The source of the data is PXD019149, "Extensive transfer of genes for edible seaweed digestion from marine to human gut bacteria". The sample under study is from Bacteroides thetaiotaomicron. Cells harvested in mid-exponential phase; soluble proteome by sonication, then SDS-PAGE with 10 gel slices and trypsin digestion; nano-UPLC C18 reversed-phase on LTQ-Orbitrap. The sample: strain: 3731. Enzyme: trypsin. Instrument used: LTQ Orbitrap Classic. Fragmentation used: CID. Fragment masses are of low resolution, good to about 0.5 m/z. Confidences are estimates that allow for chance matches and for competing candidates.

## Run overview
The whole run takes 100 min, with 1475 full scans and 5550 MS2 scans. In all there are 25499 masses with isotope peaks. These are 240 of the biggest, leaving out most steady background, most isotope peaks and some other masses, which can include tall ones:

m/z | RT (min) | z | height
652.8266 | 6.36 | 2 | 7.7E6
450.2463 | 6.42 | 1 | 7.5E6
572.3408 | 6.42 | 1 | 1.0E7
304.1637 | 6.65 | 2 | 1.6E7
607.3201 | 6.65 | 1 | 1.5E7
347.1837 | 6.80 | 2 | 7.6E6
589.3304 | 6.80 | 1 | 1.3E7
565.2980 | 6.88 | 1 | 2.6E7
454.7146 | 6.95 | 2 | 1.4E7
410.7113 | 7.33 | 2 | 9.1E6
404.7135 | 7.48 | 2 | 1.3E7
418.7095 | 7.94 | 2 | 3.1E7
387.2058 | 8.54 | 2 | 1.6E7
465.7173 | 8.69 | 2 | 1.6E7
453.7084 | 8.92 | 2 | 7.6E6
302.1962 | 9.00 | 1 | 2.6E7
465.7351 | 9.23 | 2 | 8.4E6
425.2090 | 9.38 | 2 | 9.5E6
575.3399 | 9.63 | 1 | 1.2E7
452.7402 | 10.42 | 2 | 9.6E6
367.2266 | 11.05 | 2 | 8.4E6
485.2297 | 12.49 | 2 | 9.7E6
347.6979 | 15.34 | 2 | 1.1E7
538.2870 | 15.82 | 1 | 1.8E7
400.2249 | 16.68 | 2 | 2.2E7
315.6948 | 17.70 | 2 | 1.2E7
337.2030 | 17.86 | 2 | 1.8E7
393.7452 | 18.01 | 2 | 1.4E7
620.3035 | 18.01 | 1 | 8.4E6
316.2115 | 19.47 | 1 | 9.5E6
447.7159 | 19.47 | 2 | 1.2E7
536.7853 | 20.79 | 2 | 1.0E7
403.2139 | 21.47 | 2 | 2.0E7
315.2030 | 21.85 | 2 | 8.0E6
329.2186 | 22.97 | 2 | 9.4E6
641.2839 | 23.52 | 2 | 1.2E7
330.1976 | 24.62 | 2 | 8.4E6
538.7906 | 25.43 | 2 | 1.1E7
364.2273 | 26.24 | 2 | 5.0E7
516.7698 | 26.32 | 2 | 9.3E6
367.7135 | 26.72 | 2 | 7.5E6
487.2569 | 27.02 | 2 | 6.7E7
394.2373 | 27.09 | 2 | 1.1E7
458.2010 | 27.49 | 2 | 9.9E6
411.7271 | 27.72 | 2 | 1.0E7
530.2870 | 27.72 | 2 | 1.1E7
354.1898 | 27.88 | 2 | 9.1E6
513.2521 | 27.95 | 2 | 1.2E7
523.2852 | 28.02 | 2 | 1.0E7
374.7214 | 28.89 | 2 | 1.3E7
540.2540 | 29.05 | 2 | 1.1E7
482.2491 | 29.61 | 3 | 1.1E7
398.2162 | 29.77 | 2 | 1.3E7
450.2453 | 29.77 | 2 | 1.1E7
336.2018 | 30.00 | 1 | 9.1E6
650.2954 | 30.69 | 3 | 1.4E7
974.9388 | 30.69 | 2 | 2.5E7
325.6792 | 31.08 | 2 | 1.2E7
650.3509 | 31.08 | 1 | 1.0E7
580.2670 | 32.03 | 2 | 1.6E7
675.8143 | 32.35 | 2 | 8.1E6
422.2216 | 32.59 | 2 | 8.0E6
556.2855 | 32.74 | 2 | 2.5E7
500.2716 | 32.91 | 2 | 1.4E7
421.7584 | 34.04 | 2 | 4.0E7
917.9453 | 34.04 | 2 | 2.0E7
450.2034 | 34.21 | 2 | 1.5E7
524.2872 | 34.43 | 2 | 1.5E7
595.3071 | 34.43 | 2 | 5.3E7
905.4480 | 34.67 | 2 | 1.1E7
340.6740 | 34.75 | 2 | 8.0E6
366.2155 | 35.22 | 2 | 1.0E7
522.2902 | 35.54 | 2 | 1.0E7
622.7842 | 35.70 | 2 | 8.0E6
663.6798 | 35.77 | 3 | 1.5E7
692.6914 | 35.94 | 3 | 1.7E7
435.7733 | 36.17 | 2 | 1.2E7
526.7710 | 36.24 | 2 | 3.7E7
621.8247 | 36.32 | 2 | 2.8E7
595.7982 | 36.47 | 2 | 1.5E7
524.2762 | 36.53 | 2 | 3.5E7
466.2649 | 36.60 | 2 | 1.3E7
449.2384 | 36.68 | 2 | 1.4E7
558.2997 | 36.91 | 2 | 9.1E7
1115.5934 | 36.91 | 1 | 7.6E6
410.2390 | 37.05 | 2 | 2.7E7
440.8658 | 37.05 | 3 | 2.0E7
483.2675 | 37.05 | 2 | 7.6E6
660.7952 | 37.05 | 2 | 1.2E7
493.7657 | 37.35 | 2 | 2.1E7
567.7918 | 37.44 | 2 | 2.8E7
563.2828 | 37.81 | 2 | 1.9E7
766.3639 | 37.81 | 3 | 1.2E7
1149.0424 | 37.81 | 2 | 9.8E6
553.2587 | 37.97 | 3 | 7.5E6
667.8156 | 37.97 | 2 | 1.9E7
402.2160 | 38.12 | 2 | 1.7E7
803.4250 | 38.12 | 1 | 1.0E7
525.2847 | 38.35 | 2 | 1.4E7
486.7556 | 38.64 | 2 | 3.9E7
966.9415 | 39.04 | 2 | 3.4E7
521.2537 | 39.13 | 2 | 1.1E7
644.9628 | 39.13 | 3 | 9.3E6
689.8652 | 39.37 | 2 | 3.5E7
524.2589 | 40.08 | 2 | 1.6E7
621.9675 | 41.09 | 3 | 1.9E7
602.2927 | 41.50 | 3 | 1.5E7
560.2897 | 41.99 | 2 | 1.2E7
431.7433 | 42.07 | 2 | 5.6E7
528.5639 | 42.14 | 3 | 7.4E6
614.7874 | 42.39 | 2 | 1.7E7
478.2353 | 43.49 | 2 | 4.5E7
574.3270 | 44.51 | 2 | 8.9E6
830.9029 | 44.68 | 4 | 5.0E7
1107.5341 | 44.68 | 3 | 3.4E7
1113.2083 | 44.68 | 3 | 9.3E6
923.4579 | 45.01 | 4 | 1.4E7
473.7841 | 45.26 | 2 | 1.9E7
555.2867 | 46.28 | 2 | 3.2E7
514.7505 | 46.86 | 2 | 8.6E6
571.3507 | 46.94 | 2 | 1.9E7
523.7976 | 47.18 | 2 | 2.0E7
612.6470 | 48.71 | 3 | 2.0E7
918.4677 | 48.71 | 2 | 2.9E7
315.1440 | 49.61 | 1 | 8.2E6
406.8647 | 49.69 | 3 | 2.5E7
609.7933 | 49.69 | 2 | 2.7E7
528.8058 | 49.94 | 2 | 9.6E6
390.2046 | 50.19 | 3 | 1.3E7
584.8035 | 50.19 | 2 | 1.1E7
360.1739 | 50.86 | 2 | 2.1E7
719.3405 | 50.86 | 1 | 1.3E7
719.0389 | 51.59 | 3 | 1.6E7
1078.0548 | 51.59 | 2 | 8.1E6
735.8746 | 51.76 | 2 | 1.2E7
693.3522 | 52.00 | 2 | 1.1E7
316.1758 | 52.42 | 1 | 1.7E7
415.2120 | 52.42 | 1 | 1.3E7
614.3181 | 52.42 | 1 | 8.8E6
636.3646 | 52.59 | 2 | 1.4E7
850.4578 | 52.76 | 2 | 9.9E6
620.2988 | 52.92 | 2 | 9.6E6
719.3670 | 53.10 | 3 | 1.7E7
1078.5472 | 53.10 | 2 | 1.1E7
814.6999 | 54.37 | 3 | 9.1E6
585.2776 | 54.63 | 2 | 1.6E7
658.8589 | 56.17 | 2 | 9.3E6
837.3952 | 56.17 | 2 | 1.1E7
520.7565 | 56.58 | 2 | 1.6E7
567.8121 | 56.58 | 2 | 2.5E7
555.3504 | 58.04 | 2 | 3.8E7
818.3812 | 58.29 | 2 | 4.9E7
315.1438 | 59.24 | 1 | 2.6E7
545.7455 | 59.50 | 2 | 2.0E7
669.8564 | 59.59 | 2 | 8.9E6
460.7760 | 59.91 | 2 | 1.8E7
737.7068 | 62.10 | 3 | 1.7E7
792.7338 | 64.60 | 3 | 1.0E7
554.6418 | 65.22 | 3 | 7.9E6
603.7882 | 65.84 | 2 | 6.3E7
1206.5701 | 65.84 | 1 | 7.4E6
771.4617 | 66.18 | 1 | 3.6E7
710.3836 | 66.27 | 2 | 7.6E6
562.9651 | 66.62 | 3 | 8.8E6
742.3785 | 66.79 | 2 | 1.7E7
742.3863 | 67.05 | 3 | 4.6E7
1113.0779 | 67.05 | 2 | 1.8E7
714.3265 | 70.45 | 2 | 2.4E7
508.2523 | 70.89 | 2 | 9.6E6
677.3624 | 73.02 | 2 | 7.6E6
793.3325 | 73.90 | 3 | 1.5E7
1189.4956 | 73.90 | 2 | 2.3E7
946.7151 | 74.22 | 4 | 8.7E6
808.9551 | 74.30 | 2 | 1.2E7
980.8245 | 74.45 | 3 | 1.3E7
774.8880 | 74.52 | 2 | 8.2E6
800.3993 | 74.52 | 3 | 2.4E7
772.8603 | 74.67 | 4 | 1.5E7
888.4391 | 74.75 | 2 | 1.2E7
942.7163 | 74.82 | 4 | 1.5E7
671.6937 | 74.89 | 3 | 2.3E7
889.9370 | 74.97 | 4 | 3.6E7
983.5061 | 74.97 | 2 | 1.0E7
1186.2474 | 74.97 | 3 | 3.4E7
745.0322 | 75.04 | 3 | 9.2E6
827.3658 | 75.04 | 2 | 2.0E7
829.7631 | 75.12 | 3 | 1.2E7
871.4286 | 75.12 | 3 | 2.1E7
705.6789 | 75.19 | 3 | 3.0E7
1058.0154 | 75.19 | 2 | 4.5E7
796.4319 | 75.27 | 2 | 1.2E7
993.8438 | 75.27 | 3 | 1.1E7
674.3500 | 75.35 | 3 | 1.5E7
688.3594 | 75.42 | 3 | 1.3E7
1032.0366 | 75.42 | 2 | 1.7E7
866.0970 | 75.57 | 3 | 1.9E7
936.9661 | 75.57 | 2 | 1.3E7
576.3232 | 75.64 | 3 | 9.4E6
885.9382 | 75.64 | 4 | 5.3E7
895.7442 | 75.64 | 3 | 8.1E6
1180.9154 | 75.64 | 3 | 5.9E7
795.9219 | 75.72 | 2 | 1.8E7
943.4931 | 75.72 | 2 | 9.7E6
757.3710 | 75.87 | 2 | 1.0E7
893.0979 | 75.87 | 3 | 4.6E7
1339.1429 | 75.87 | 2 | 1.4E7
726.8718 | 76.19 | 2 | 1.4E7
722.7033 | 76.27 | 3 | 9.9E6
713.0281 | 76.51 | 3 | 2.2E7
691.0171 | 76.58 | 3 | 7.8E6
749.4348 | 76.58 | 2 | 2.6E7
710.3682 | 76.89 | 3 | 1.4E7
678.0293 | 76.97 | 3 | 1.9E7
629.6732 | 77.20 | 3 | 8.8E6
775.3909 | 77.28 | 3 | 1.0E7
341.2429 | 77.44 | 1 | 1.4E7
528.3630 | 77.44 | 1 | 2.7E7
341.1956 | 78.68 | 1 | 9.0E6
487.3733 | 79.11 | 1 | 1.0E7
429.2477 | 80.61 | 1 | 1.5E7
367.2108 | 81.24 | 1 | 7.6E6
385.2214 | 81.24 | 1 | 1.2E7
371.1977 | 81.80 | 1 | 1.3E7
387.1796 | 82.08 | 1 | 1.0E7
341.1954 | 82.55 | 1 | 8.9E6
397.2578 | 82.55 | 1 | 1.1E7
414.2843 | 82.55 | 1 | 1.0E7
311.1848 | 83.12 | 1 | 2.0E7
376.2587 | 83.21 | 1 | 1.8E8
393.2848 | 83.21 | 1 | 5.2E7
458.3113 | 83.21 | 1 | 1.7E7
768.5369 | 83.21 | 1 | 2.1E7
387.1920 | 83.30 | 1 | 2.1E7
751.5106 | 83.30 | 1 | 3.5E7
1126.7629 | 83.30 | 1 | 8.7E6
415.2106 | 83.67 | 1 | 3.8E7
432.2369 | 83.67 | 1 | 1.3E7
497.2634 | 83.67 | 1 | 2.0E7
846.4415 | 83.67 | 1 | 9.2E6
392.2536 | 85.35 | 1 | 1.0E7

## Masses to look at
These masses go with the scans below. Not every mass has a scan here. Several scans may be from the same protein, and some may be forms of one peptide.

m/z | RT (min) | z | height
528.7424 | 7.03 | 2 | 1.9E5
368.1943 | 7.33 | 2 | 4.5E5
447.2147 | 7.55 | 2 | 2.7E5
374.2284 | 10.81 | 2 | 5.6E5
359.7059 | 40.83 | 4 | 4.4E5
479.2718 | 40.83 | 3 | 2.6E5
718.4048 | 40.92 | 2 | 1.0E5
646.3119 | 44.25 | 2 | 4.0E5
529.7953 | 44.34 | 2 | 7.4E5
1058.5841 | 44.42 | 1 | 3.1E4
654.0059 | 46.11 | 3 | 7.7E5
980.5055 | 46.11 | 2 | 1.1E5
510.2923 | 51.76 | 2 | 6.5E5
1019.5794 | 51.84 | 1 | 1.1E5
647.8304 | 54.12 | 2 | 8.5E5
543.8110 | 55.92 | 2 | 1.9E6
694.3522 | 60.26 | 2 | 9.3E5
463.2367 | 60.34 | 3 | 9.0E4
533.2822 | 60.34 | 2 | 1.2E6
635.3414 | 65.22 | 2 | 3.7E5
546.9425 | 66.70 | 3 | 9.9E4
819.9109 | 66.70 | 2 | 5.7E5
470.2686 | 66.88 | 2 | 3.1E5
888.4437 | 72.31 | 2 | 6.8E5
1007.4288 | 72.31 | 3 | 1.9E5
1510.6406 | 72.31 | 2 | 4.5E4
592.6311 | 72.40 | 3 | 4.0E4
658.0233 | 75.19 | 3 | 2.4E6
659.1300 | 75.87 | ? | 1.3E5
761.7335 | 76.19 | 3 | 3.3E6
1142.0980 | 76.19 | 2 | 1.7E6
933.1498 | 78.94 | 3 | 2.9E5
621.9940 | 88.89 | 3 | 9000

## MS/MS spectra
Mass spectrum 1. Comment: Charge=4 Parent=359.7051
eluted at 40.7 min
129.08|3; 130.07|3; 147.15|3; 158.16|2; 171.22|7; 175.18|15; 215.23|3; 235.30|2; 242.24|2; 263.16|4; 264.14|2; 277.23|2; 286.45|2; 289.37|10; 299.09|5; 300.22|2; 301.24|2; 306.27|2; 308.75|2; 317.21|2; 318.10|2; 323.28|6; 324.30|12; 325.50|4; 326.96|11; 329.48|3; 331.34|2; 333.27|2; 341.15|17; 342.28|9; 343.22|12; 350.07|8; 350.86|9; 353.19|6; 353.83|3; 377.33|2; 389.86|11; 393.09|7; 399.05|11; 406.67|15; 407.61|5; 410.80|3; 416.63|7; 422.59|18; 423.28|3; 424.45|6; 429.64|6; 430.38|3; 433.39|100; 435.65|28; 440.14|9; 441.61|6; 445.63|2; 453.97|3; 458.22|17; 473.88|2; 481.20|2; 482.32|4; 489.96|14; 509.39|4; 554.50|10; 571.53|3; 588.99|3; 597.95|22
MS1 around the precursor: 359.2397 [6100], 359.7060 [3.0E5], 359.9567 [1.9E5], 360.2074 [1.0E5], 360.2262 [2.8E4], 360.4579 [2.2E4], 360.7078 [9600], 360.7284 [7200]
Fragment matches: 147.15 y1 | 289.37 y8+++ | 326.96 y9+++ | 341.15 y3 | 389.86 y7++ | 399.05 y11+++ | 433.39 y8++ | 440.14 b5-H2O | 458.22 b5 | 489.96 y9++ | 509.39 y5 | 554.50 y10++ | 597.95 y11++
Top hit: LGASEISLRPAHGK
Assignment confidence: firm
Competing matches: -

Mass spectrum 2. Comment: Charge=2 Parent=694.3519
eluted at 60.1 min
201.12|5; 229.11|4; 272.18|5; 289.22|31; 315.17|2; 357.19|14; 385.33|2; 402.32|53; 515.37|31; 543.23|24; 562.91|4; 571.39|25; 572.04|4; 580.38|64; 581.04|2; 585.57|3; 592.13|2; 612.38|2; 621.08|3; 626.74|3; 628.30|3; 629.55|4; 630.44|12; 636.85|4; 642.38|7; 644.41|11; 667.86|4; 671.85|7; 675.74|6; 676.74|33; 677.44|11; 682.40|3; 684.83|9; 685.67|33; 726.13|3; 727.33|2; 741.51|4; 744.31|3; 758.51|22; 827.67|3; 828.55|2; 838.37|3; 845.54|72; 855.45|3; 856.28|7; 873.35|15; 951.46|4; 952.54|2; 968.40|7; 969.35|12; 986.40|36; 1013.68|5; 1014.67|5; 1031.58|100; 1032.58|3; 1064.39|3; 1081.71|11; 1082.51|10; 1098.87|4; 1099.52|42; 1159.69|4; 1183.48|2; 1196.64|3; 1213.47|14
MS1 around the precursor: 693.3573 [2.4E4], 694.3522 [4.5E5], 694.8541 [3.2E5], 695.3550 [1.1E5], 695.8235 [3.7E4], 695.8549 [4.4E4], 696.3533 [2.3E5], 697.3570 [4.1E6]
Fragment matches: 201.12 a2 | 229.11 b2 | 272.18 y2-NH3 | 289.22 y2 | 357.19 b3 | 385.33 y3-NH3 | 402.32 y3 | 515.37 y4 | 543.23 b4 | 571.39 y9-H2O++ | 580.38 y9++ | 612.38 b5-H2O | 630.44 b5 | 636.85 y10++ | 644.41 y5 | 685.67 parent-H2O++ | 741.51 y6-NH3 | 744.31 b6 | 758.51 y6 | 845.54 y7 | 855.45 b7-H2O | 856.28 b7-NH3 | 873.35 b7 | 968.40 b8-H2O | 969.35 b8-NH3 | 986.40 b8 | 1013.68 y8-H2O | 1031.58 y8 | 1032.58 y8 13C | 1081.71 b9-H2O | 1099.52 b9 | 1159.69 y9 | 1196.64 b10-NH3 | 1213.47 b10
Top hit: DLQWSNEIINR
Assignment confidence: firm
Competing matches: -

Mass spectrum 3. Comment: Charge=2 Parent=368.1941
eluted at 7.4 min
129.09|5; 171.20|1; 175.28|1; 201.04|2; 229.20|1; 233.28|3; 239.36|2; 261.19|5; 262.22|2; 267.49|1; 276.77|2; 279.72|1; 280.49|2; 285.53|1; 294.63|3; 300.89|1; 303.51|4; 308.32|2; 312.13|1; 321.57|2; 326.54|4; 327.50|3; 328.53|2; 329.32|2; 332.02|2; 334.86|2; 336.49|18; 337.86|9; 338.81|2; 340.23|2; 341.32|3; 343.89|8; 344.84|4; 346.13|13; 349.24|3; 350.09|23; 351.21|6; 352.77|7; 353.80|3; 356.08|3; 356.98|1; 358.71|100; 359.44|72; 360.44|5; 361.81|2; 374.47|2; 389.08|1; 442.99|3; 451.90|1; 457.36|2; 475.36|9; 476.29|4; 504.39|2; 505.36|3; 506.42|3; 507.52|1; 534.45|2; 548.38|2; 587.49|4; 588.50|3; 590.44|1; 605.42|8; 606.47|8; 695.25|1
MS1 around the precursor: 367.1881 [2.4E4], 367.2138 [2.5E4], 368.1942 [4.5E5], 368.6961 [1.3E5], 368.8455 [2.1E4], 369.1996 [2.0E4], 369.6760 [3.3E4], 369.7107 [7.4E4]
Fragment matches: -
Top hit: unknown

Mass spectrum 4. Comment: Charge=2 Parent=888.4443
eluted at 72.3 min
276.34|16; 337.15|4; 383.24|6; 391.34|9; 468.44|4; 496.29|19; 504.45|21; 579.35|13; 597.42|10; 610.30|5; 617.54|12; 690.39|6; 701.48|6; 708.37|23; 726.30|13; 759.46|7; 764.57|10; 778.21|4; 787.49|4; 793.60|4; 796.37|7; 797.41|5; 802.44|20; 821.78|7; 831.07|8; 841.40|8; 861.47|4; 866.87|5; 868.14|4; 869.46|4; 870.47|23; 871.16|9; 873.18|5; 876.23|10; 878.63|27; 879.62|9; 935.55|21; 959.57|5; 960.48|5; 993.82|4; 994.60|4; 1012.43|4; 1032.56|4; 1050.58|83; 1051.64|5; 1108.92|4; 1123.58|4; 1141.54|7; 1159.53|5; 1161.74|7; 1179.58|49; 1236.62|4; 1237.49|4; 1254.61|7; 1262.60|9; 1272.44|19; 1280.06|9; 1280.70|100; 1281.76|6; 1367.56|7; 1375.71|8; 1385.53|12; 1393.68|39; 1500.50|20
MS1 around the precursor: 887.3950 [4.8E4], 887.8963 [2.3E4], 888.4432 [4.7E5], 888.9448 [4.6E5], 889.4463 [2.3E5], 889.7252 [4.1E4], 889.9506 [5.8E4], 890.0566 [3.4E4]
Fragment matches: 276.34 y2 | 383.24 b4 | 391.34 y3 | 496.29 b5 | 504.45 y4 | 579.35 b6-H2O | 597.42 b6 | 617.54 y5 | 708.37 b7-H2O | 726.30 b7 | 764.57 y6 | 802.44 y14++ | 831.07 y15++ | 841.40 b8 | 861.47 y7-NH3 | 870.47 a9 | 878.63 y7 | 935.55 y8 | 1012.43 b10 | 1032.56 y9-H2O | 1050.58 y9 | 1051.64 y9 13C | 1141.54 b11-H2O | 1159.53 b11 | 1161.74 y10-H2O | 1179.58 y10 | 1254.61 b12-H2O | 1262.60 y11-H2O | 1272.44 b12 | 1280.70 y11 | 1281.76 y11 13C | 1375.71 y12-H2O | 1385.53 b13 | 1393.68 y12
Top hit: DGPILTEN(+0.98)GNFILDTR
Assignment confidence: firm
Competing matches: -

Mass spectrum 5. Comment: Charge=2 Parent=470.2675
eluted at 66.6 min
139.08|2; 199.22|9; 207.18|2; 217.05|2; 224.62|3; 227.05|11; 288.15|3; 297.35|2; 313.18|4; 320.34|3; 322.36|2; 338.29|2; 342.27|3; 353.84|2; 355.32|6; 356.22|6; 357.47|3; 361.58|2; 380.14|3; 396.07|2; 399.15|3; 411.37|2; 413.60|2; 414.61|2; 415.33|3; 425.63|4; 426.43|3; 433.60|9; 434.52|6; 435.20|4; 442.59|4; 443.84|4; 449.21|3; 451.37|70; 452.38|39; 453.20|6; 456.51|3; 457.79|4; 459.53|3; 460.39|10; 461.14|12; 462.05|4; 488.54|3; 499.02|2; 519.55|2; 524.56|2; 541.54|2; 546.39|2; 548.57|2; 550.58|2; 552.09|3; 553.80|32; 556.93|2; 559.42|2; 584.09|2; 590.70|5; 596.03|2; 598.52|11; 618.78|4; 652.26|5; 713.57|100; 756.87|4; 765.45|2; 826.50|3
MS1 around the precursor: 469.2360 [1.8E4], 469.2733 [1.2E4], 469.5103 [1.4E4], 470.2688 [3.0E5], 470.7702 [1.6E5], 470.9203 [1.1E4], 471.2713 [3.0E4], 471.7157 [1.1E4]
Fragment matches: 199.22 a2 | 227.05 b2 | 288.15 y2 | 342.27 b3 | 451.37 y3 | 461.14 parent-H2O++ | 598.52 y4 | 713.57 y5 | 765.45 b6 | 826.50 y6
Top hit: LLDFYIR
Assignment confidence: firm
Competing matches: -

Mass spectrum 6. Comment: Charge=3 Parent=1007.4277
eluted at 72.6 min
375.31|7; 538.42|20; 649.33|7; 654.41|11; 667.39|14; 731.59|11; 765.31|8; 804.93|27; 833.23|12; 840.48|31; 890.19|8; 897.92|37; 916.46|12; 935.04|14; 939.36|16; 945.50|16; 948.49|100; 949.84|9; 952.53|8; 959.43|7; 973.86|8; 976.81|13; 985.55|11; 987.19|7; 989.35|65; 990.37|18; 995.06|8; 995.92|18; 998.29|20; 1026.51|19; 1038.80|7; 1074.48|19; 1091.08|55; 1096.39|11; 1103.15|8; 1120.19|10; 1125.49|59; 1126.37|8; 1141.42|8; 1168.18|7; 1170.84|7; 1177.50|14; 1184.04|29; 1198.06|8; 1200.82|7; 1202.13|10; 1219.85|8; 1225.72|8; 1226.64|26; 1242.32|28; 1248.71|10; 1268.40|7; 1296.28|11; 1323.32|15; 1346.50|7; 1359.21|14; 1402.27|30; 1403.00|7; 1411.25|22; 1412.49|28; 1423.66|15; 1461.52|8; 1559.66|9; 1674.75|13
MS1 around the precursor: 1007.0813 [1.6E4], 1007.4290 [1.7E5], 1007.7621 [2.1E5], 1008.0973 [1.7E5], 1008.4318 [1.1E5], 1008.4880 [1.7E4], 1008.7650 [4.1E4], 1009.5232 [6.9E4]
Fragment matches: 375.31 y3 | 538.42 y4 | 649.33 y5-H2O | 654.41 b6 | 667.39 y5 | 731.59 y12++ | 804.93 y13++ | 840.48 b8 | 897.92 y15++ | 945.50 y7 | 948.49 y16++ | 973.86 b18++ | 998.29 y17++ | 1026.51 b9 | 1038.80 b19++ | 1074.48 y8 | 1091.08 y18++ | 1096.39 b20++ | 1125.49 b10 | 1126.37 b10 13C | 1177.50 b21++ | 1184.04 y20++ | 1226.64 b11 | 1242.32 b22++ | 1248.71 y21++ | 1296.28 y22-H2O++ | 1346.50 y11 | 1359.21 b24++ | 1402.27 y24-H2O++ | 1411.25 y24++ | 1423.66 b25++ | 1461.52 y12 | 1559.66 b14 | 1674.75 b15
Top hit: AQPDLEGEWVTGEFDGSQEDYEYAER
Assignment confidence: firm
Competing matches: -

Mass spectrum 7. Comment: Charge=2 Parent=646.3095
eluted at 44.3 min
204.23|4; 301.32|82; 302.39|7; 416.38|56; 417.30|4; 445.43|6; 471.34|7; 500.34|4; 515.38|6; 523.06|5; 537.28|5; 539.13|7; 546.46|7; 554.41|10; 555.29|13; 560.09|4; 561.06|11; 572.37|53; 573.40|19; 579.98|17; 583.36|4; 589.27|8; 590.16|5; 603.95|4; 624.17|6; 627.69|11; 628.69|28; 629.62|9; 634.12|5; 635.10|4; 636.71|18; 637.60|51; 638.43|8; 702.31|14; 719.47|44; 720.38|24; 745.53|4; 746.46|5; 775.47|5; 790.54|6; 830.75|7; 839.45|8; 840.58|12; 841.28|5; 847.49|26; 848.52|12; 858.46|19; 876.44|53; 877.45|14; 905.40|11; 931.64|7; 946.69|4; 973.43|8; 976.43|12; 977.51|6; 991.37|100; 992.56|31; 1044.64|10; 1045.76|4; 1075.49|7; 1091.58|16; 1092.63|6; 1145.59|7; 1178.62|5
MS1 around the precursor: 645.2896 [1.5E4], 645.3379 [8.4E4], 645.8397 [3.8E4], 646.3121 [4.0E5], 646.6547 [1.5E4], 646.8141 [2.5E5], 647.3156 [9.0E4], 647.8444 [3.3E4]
Fragment matches: 204.23 y2 | 301.32 y3 | 416.38 y4 | 515.38 y5 | 546.46 y11++ | 554.41 y6-H2O | 555.29 b6-H2O | 572.37 y6 | 637.60 parent-H2O++ | 702.31 b7-H2O or y7-NH3 | 719.47 y7 | 790.54 y8 | 847.49 y9 | 848.52 y9 13C | 858.46 b9-H2O | 876.44 b9 | 877.45 b9 13C | 973.43 b10-H2O | 976.43 y10 | 977.51 y10 13C | 991.37 b10 | 992.56 b10 13C | 1091.58 y11 | 1092.63 y11 13C | 1145.59 b12 | 1178.62 y12
Top hit: LSDEGAFGVDPGK
Assignment confidence: firm
Competing matches: -

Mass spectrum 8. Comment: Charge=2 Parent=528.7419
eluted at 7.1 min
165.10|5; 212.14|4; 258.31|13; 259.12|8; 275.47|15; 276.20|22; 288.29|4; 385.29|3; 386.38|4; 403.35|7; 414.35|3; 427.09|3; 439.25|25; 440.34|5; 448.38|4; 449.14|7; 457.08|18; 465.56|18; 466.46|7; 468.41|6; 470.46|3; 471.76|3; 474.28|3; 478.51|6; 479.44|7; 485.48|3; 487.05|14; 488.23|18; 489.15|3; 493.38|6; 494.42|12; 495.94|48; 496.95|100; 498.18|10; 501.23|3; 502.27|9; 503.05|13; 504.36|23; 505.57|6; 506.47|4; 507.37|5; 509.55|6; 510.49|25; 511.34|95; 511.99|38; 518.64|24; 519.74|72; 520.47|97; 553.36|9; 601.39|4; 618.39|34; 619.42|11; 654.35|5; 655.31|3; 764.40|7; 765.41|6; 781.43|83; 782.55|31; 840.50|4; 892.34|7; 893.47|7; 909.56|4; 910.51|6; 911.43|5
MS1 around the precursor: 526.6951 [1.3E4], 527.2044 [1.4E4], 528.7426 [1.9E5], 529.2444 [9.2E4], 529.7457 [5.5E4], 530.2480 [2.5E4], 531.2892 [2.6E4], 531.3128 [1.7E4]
Fragment matches: 258.31 y2-NH3 or b2-H2O | 276.20 b2 | 385.29 y3-H2O | 386.38 y3-NH3 | 403.35 y3 | 439.25 b3 | 440.34 b3 13C | 504.36 y4 | 519.74 parent-H2O++ | 553.36 b4 | 601.39 y5-NH3 | 618.39 y5 | 619.42 y5 13C | 654.35 b5 | 781.43 y6 | 782.55 y6 13C | 893.47 b7-NH3 | 909.56 y7 | 910.51 b7
Top hit: M(+15.99)QYNTQQK
Assignment confidence: firm
Competing matches: -

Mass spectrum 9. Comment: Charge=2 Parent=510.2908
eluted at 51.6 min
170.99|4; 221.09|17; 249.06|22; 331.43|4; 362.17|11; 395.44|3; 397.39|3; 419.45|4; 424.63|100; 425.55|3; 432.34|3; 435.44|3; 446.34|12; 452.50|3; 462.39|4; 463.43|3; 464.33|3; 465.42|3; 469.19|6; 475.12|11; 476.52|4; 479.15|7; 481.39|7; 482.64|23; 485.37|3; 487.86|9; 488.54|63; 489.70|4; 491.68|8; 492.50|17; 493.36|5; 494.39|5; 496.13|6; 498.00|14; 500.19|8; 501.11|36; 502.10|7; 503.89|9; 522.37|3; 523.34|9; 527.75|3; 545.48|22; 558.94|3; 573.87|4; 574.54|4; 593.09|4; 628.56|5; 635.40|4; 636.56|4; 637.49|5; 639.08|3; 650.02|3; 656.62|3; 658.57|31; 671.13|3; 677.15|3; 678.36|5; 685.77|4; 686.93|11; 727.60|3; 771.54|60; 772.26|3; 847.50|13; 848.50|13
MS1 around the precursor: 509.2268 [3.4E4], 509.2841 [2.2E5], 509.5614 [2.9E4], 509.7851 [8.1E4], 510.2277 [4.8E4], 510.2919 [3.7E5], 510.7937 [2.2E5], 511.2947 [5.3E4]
Fragment matches: 221.09 a2 | 249.06 b2 | 331.43 y3 | 362.17 b3 | 446.34 y4 | 475.12 b4 | 501.11 parent-H2O++ | 545.48 y5 | 574.54 b5 | 658.57 y6 | 771.54 y7
Top hit: TFIIVDPSK
Assignment confidence: firm
Competing matches: -

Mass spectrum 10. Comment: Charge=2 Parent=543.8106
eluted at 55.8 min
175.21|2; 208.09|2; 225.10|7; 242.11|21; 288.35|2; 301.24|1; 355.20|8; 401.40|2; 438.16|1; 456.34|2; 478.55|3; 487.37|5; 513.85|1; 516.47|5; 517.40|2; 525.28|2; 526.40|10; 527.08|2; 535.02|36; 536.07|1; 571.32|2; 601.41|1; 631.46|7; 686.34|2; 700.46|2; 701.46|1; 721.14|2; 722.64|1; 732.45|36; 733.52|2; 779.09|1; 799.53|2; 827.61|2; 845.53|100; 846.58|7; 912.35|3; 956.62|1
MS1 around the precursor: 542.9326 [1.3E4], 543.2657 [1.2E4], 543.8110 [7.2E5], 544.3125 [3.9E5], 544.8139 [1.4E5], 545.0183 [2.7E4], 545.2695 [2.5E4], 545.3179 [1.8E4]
Fragment matches: 175.21 y1 | 225.10 b2-NH3 | 242.11 b2 | 288.35 y2 | 355.20 b3 | 401.40 y3 | 456.34 b4 | 478.55 y8-H2O++ | 487.37 y8++ | 516.47 y4 | 517.40 y4 13C | 535.02 parent-H2O++ | 631.46 y5 | 686.34 b6 | 732.45 y6 | 733.52 y6 13C | 799.53 b7 | 845.53 y7 | 846.58 y7 13C | 912.35 b8
Top hit: LQLTDDIIR
Assignment confidence: firm
Competing matches: -

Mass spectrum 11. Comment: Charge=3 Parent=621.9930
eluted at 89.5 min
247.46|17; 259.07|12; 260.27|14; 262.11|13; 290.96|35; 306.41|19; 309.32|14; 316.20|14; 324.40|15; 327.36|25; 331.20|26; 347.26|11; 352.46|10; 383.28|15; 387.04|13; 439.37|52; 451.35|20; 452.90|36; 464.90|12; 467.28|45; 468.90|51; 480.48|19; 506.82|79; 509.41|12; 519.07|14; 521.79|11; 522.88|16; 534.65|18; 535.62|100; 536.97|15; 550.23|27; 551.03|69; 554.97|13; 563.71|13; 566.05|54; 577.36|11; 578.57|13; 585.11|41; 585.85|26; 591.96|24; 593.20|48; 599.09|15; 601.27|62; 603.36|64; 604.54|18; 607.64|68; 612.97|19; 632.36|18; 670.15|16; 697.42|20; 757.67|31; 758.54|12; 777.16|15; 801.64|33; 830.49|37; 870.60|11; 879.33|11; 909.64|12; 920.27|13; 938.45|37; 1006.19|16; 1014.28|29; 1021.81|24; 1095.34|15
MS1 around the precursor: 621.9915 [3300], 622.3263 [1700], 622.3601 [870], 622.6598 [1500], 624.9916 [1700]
Fragment matches: -
Top hit: no confident match

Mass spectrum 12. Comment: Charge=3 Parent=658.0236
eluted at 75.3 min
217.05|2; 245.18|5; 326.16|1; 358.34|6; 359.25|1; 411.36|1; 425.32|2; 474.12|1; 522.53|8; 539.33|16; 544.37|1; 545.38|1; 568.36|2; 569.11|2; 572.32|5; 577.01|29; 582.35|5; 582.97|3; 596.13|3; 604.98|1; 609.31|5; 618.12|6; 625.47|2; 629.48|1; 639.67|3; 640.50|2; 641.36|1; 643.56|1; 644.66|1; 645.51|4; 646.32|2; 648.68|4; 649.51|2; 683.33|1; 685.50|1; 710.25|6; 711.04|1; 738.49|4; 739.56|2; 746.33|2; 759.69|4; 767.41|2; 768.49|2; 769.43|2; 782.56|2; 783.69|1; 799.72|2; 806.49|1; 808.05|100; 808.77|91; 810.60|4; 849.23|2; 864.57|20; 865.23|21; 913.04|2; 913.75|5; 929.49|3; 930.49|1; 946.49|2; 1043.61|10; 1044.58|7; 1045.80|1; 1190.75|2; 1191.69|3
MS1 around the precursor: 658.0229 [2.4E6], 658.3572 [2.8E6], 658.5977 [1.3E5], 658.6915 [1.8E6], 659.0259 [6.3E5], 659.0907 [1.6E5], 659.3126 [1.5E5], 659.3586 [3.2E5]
Fragment matches: 245.18 b2 | 522.53 y9++ | 539.33 y14+++ | 577.01 y15+++ | 582.35 b10++ | 596.13 y10++ | 618.12 b11++ | 625.47 y5 | 645.51 y11++ | 738.49 y6 | 739.56 y6 13C | 759.69 y13++ | 808.05 y14++ | 864.57 y15++ | 913.04 y16++ | 913.75 b16++ | 1043.61 y9 | 1044.58 y9 13C | 1190.75 y10
Top hit: FPIPVEVFPHALSYVEK
Assignment confidence: firm
Competing matches: -

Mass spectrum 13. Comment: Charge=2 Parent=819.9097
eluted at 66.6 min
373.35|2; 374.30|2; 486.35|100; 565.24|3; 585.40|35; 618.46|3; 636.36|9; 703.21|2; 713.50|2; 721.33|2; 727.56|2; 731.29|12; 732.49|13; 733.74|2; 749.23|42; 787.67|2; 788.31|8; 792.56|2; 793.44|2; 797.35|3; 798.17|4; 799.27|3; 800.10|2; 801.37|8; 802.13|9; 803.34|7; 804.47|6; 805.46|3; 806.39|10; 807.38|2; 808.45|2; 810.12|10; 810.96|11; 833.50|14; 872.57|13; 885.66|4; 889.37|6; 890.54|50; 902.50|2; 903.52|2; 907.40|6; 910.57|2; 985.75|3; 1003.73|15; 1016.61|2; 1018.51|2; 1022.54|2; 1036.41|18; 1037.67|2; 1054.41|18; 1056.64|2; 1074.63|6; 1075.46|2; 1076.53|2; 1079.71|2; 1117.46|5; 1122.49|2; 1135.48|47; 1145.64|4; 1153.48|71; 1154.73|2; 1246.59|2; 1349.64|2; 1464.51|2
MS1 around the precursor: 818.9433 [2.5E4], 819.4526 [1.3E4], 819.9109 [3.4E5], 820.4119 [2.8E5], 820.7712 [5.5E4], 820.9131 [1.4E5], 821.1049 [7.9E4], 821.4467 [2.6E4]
Fragment matches: 486.35 y4 | 565.24 b6 | 585.40 y5 | 636.36 b7 | 731.29 b8-H2O | 732.49 y6 | 749.23 b8 | 788.31 b9-H2O | 806.39 b9 | 807.38 b9 13C | 810.96 parent-H2O++ | 833.50 y7 | 872.57 y8-H2O | 889.37 b10-H2O | 890.54 y8 | 907.40 b10 | 1003.73 y9 | 1036.41 b11-H2O | 1054.41 b11 | 1056.64 y10-H2O | 1074.63 y10 | 1075.46 y10 13C | 1145.64 y11 | 1153.48 b12
Top hit: GFDSSAAIGTFVPVDR
Assignment confidence: firm
Competing matches: -

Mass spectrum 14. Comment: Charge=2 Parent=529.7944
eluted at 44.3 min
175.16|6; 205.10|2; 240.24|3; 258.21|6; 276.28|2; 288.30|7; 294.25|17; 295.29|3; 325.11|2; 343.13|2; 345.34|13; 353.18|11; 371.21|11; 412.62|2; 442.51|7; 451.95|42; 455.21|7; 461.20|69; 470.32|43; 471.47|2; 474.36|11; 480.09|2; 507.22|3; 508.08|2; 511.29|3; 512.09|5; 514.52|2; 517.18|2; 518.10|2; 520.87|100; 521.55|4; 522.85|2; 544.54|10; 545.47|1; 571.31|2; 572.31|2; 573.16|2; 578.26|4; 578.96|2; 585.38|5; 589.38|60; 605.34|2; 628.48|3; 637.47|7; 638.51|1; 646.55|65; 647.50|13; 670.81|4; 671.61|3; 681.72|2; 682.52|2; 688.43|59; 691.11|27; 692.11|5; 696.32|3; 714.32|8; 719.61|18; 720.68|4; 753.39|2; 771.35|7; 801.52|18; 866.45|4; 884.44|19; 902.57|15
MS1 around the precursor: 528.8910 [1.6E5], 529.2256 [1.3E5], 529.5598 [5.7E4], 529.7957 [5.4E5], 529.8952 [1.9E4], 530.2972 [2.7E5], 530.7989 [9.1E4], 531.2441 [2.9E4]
Fragment matches: 175.16 y1 | 240.24 b3-H2O | 258.21 b3 | 288.30 y2 | 345.34 y3 | 353.18 b4-H2O | 371.21 b4 | 451.95 y8++ | 470.32 b5 | 471.47 b5 13C | 474.36 y4 | 520.87 parent-H2O++ | 585.38 b6 | 589.38 y5 | 688.43 y6 | 714.32 b7 | 771.35 b8 | 801.52 y7 | 866.45 b9-H2O | 884.44 b9 | 902.57 y8
Top hit: GVTLVDEGIR
Assignment confidence: firm
Competing matches: -

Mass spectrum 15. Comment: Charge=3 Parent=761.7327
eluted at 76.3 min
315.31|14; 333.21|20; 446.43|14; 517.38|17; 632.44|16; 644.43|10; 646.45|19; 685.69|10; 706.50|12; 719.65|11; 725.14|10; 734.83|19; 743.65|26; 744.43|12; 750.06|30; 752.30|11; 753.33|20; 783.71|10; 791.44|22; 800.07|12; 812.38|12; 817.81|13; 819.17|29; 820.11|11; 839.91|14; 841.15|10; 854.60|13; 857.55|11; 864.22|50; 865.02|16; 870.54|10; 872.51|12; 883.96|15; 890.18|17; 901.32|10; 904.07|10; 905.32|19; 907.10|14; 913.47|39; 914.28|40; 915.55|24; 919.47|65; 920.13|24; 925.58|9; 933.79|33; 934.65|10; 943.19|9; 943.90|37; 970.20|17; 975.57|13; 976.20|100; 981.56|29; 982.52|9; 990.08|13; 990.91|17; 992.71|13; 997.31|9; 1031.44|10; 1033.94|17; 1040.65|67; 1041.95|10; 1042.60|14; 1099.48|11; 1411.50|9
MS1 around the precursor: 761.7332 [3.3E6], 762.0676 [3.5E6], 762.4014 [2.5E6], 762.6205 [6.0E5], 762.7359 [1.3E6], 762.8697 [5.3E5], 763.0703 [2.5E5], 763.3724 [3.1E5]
Fragment matches: 333.21 y3 | 446.43 y4 | 517.38 y5 | 632.44 b7 | 646.45 y6 | 706.50 b16++ | 872.51 y8 | 883.96 b19++ | 919.47 b20++ | 925.58 y9-H2O | 976.20 b21++ | 981.56 b10 | 982.52 b10 13C
Top hit: FGLASGVSYVSTGGGALLEAIEGK
Assignment confidence: good
Competing matches: -

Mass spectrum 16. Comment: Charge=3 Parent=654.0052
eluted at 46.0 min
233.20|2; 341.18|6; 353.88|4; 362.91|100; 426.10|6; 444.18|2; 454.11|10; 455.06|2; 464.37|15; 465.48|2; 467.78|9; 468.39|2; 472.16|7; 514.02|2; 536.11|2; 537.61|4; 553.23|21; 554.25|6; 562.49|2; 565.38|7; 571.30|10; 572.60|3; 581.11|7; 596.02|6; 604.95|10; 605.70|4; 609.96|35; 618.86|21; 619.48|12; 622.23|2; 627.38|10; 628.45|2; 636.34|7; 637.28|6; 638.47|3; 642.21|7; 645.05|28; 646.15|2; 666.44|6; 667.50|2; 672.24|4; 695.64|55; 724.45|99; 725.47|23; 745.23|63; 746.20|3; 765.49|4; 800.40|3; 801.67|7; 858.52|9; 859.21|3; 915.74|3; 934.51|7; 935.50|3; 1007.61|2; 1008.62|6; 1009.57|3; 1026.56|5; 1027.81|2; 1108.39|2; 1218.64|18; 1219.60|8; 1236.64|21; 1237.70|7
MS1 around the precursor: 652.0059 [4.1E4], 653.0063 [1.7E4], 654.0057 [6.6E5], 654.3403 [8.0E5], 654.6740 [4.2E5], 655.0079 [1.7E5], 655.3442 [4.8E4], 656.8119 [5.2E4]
Fragment matches: 341.18 b3-H2O | 362.91 y6++ | 464.37 y4 | 465.48 y4 13C | 467.78 y8++ | 472.16 b4 | 514.02 b9++ | 553.23 b5-H2O or b10-H2O++ | 562.49 b10++ | 571.30 b5 | 609.96 b11-H2O++ | 618.86 b11++ | 627.38 y5 | 628.45 y5 13C | 645.05 y11++ | 672.24 b6 | 695.64 y12++ | 724.45 y6 | 725.47 y6 13C | 745.23 y13++ | 800.40 b7 | 801.67 y14++ | 858.52 y15++ | 934.51 y8 | 935.50 y8 13C | 1026.56 b9 | 1218.64 b11-H2O | 1219.60 b11-H2O 13C | 1236.64 b11 | 1237.70 b11 13C
Top hit: EDNLVTKPEPIPYSTTR
Assignment confidence: firm
Competing matches: -

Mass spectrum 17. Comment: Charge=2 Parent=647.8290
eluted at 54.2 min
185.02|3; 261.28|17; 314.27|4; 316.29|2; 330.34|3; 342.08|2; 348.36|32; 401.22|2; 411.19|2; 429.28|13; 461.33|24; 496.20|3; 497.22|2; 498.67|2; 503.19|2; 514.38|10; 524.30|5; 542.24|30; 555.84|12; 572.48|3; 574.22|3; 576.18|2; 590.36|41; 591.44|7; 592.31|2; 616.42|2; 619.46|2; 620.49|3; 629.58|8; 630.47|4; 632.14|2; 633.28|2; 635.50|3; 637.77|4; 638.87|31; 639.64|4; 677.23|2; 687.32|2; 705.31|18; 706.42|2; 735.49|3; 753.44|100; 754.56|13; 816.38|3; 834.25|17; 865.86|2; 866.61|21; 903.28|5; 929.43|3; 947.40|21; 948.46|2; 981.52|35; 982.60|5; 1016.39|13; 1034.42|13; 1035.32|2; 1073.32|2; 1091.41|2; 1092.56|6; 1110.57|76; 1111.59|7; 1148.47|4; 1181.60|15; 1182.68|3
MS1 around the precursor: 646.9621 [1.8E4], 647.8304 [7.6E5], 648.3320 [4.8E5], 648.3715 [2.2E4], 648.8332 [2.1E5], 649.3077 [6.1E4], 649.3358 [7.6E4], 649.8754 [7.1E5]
Fragment matches: 185.02 b2 | 261.28 y3 | 314.27 b3 | 330.34 y4-H2O | 348.36 y4 | 401.22 a4 | 411.19 b4-H2O | 429.28 b4 | 461.33 y5 | 514.38 a5 | 524.30 b5-H2O | 542.24 b5 | 555.84 y10++ | 572.48 y6-H2O | 590.36 y6 | 638.87 parent-H2O++ | 687.32 b6-H2O | 705.31 b6 | 706.42 b6 13C | 735.49 y7-H2O | 753.44 y7 | 754.56 y7 13C | 816.38 b7-H2O | 834.25 b7 | 866.61 y8 | 929.43 b8-H2O | 947.40 b8 | 948.46 b8 13C | 981.52 y9 | 982.60 y9 13C | 1016.39 b9-H2O | 1034.42 b9 | 1035.32 b9 13C | 1091.41 b10 | 1092.56 y10-H2O | 1110.57 y10 | 1111.59 y10 13C | 1148.47 b11 | 1181.60 y11 | 1182.68 y11 13C
Top hit: IAEDLYELSGGK
Assignment confidence: firm
Competing matches: -

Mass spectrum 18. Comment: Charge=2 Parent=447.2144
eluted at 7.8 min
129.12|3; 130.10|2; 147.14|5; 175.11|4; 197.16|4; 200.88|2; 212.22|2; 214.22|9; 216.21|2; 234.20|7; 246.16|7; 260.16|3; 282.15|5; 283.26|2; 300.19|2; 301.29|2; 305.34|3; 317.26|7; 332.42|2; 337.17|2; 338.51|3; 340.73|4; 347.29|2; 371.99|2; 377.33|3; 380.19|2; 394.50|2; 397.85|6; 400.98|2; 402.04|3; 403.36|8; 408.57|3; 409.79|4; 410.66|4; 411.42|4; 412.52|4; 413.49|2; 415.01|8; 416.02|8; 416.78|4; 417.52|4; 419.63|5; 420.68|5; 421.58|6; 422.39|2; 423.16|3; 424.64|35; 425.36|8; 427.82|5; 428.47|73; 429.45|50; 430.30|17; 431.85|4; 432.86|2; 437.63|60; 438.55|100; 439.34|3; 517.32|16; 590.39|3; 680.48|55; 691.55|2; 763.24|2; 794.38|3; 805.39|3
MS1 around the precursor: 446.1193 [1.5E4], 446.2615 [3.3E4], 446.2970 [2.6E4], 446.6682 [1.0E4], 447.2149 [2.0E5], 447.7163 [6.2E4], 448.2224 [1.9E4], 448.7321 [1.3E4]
Fragment matches: 175.11 y1 | 197.16 b2-NH3 | 214.22 b2 | 377.33 b3 | 403.36 y3 | 438.55 parent-H2O++ | 517.32 y4 | 680.48 y5 | 794.38 y6
Top hit: VNYNNNR
Assignment confidence: good
Competing matches: -

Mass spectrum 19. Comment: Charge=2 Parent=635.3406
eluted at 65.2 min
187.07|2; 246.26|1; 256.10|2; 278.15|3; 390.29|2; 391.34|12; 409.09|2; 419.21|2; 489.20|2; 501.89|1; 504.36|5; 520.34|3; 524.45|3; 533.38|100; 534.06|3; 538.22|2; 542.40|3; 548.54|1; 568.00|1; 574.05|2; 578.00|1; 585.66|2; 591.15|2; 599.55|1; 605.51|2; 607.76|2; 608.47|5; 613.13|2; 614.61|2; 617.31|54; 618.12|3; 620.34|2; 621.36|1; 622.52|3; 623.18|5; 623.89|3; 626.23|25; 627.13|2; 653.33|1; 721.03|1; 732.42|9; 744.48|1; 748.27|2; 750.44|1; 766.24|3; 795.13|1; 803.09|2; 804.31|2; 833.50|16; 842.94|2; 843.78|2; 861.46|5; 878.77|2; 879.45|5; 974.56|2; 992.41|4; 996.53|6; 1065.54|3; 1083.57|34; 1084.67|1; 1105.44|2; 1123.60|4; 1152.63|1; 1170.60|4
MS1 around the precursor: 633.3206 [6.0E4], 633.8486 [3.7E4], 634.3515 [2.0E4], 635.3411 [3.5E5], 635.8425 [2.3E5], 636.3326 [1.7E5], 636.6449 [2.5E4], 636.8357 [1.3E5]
Fragment matches: 187.07 b2 | 278.15 y2 | 391.34 y3 | 504.36 y4 | 520.34 b5-H2O | 533.38 y9-H2O++ | 542.40 y9++ | 617.31 y5 | 618.12 y5 13C | 626.23 parent-H2O++ | 732.42 y6 | 748.27 b7-H2O | 766.24 b7 | 833.50 y7 | 861.46 b8-H2O | 879.45 b8 | 992.41 b9 | 996.53 y8 | 1065.54 y9-H2O | 1083.57 y9 | 1084.67 y9 13C | 1105.44 b10-H2O | 1123.60 b10 | 1170.60 y10
Top hit: VSSYTDLILMK
Assignment confidence: firm
Competing matches: -

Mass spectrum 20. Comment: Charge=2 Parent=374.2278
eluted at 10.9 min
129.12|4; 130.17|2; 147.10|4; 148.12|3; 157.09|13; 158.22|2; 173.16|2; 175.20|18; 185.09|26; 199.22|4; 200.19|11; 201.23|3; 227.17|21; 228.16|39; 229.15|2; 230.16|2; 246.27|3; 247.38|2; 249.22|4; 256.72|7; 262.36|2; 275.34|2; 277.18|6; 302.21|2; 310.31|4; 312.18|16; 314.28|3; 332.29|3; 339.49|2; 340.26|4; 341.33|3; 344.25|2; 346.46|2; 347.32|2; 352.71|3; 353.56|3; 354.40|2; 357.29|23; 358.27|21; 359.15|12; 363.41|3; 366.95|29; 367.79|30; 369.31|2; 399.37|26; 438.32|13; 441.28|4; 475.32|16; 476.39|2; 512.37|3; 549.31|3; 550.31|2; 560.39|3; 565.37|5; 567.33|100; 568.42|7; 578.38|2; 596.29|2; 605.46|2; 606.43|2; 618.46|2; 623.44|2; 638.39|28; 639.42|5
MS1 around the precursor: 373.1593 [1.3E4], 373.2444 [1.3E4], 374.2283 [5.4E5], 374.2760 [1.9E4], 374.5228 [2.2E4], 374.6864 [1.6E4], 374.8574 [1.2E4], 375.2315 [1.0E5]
Fragment matches: -
Top hit: unidentified

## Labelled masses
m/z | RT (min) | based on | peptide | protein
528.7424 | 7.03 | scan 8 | M(+15.99)QYNTQQK | DUF4290 domain-containing protein (A0A0P0FKC1)
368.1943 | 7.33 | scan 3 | no label | -
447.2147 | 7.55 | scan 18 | VNYNNNR | DUF4290 domain-containing protein (A0A0P0FKC1)
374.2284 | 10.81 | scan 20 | no label | -
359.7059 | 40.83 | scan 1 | LGASEISLRPAHGK | Ribose 5-phosphate isomerase A (Q8A699)
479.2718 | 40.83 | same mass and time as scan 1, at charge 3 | LGASEISLRPAHGK | Ribose 5-phosphate isomerase A (Q8A699)
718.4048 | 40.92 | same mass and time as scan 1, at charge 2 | LGASEISLRPAHGK | Ribose 5-phosphate isomerase A (Q8A699)
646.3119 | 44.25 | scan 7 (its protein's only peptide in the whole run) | LSDEGAFGVDPGK | DUF3078 domain-containing protein (A0A679HPG1) (rests on one peptide)
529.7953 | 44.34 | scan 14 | GVTLVDEGIR | Domain of Uncharacterized Function (DUF1599) (A0A0P0FAS1)
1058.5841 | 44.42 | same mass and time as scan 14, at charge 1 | GVTLVDEGIR | Domain of Uncharacterized Function (DUF1599) (A0A0P0FAS1)
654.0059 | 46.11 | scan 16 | EDNLVTKPEPIPYSTTR | DUF4290 domain-containing protein (A0A0P0FKC1)
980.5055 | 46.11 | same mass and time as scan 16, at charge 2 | EDNLVTKPEPIPYSTTR | DUF4290 domain-containing protein (A0A0P0FKC1)
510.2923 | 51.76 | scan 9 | TFIIVDPSK | Ribose 5-phosphate isomerase A (Q8A699)
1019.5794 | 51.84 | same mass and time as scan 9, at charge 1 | TFIIVDPSK | Ribose 5-phosphate isomerase A (Q8A699)
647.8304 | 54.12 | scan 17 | IAEDLYELSGGK | DUF4290 domain-containing protein (A0A0P0FKC1)
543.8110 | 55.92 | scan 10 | LQLTDDIIR | DUF4290 domain-containing protein (A0A0P0FKC1)
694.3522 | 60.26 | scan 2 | DLQWSNEIINR | Ribose 5-phosphate isomerase A (Q8A699)
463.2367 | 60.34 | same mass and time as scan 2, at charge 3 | DLQWSNEIINR | Ribose 5-phosphate isomerase A (Q8A699)
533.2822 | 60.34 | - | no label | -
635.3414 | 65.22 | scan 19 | VSSYTDLILMK | Domain of Uncharacterized Function (DUF1599) (A0A0P0FAS1)
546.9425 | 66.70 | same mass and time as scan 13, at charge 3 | GFDSSAAIGTFVPVDR | Fumarylacetoacetate hydrolase family protein (A0A173TSU4)
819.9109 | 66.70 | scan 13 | GFDSSAAIGTFVPVDR | Fumarylacetoacetate hydrolase family protein (A0A173TSU4)
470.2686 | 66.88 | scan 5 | LLDFYIR | Fumarylacetoacetate hydrolase family protein (A0A173TSU4)
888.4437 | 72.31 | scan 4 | DGPILTEN(+0.98)GNFILDTR | Ribose 5-phosphate isomerase A (Q8A699)
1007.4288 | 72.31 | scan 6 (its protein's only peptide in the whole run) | AQPDLEGEWVTGEFDGSQEDYEYAER | Vitellogenin II (A0ABD7TXW6) (rests on one peptide)
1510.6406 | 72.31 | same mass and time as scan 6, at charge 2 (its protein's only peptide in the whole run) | AQPDLEGEWVTGEFDGSQEDYEYAER | Vitellogenin II (A0ABD7TXW6) (rests on one peptide)
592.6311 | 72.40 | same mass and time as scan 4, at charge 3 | DGPILTEN(+0.98)GNFILDTR | Ribose 5-phosphate isomerase A (Q8A699)
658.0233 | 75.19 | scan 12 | FPIPVEVFPHALSYVEK | Ribose 5-phosphate isomerase A (Q8A699)
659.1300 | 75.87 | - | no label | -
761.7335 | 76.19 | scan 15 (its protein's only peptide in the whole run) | FGLASGVSYVSTGGGALLEAIEGK | pgk (rests on one peptide)
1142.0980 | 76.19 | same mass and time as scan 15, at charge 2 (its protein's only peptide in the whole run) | FGLASGVSYVSTGGGALLEAIEGK | pgk (rests on one peptide)
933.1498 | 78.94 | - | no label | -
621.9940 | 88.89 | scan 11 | no label | -

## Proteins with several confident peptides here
- Scans 1, 2, 4, 9 and 12: 5 peptides of Ribose 5-phosphate isomerase A (BT_1986, Q8A699). These scans cover residues 10-20, 131-139, 148-164 and 169-198 of its 233 residues.
- Scans 5 and 13: 2 peptides of Fumarylacetoacetate hydrolase family protein (KQP68_22810, A0A173TSU4). These scans cover residues 108-123 and 198-204 of its 204 residues.
- Scans 8, 10, 16, 17 and 18: 5 peptides of DUF4290 domain-containing protein (BatF92_33120, A0A0P0FKC1). These scans cover residues 1-8, 86-102, 156-176 and 190-196 of its 204 residues.
- Scans 14 and 19: 2 peptides of Domain of Uncharacterized Function (DUF1599) (ERS852511_01063, A0A0P0FAS1). These scans cover residues 63-72 and 135-145 of its 187 residues.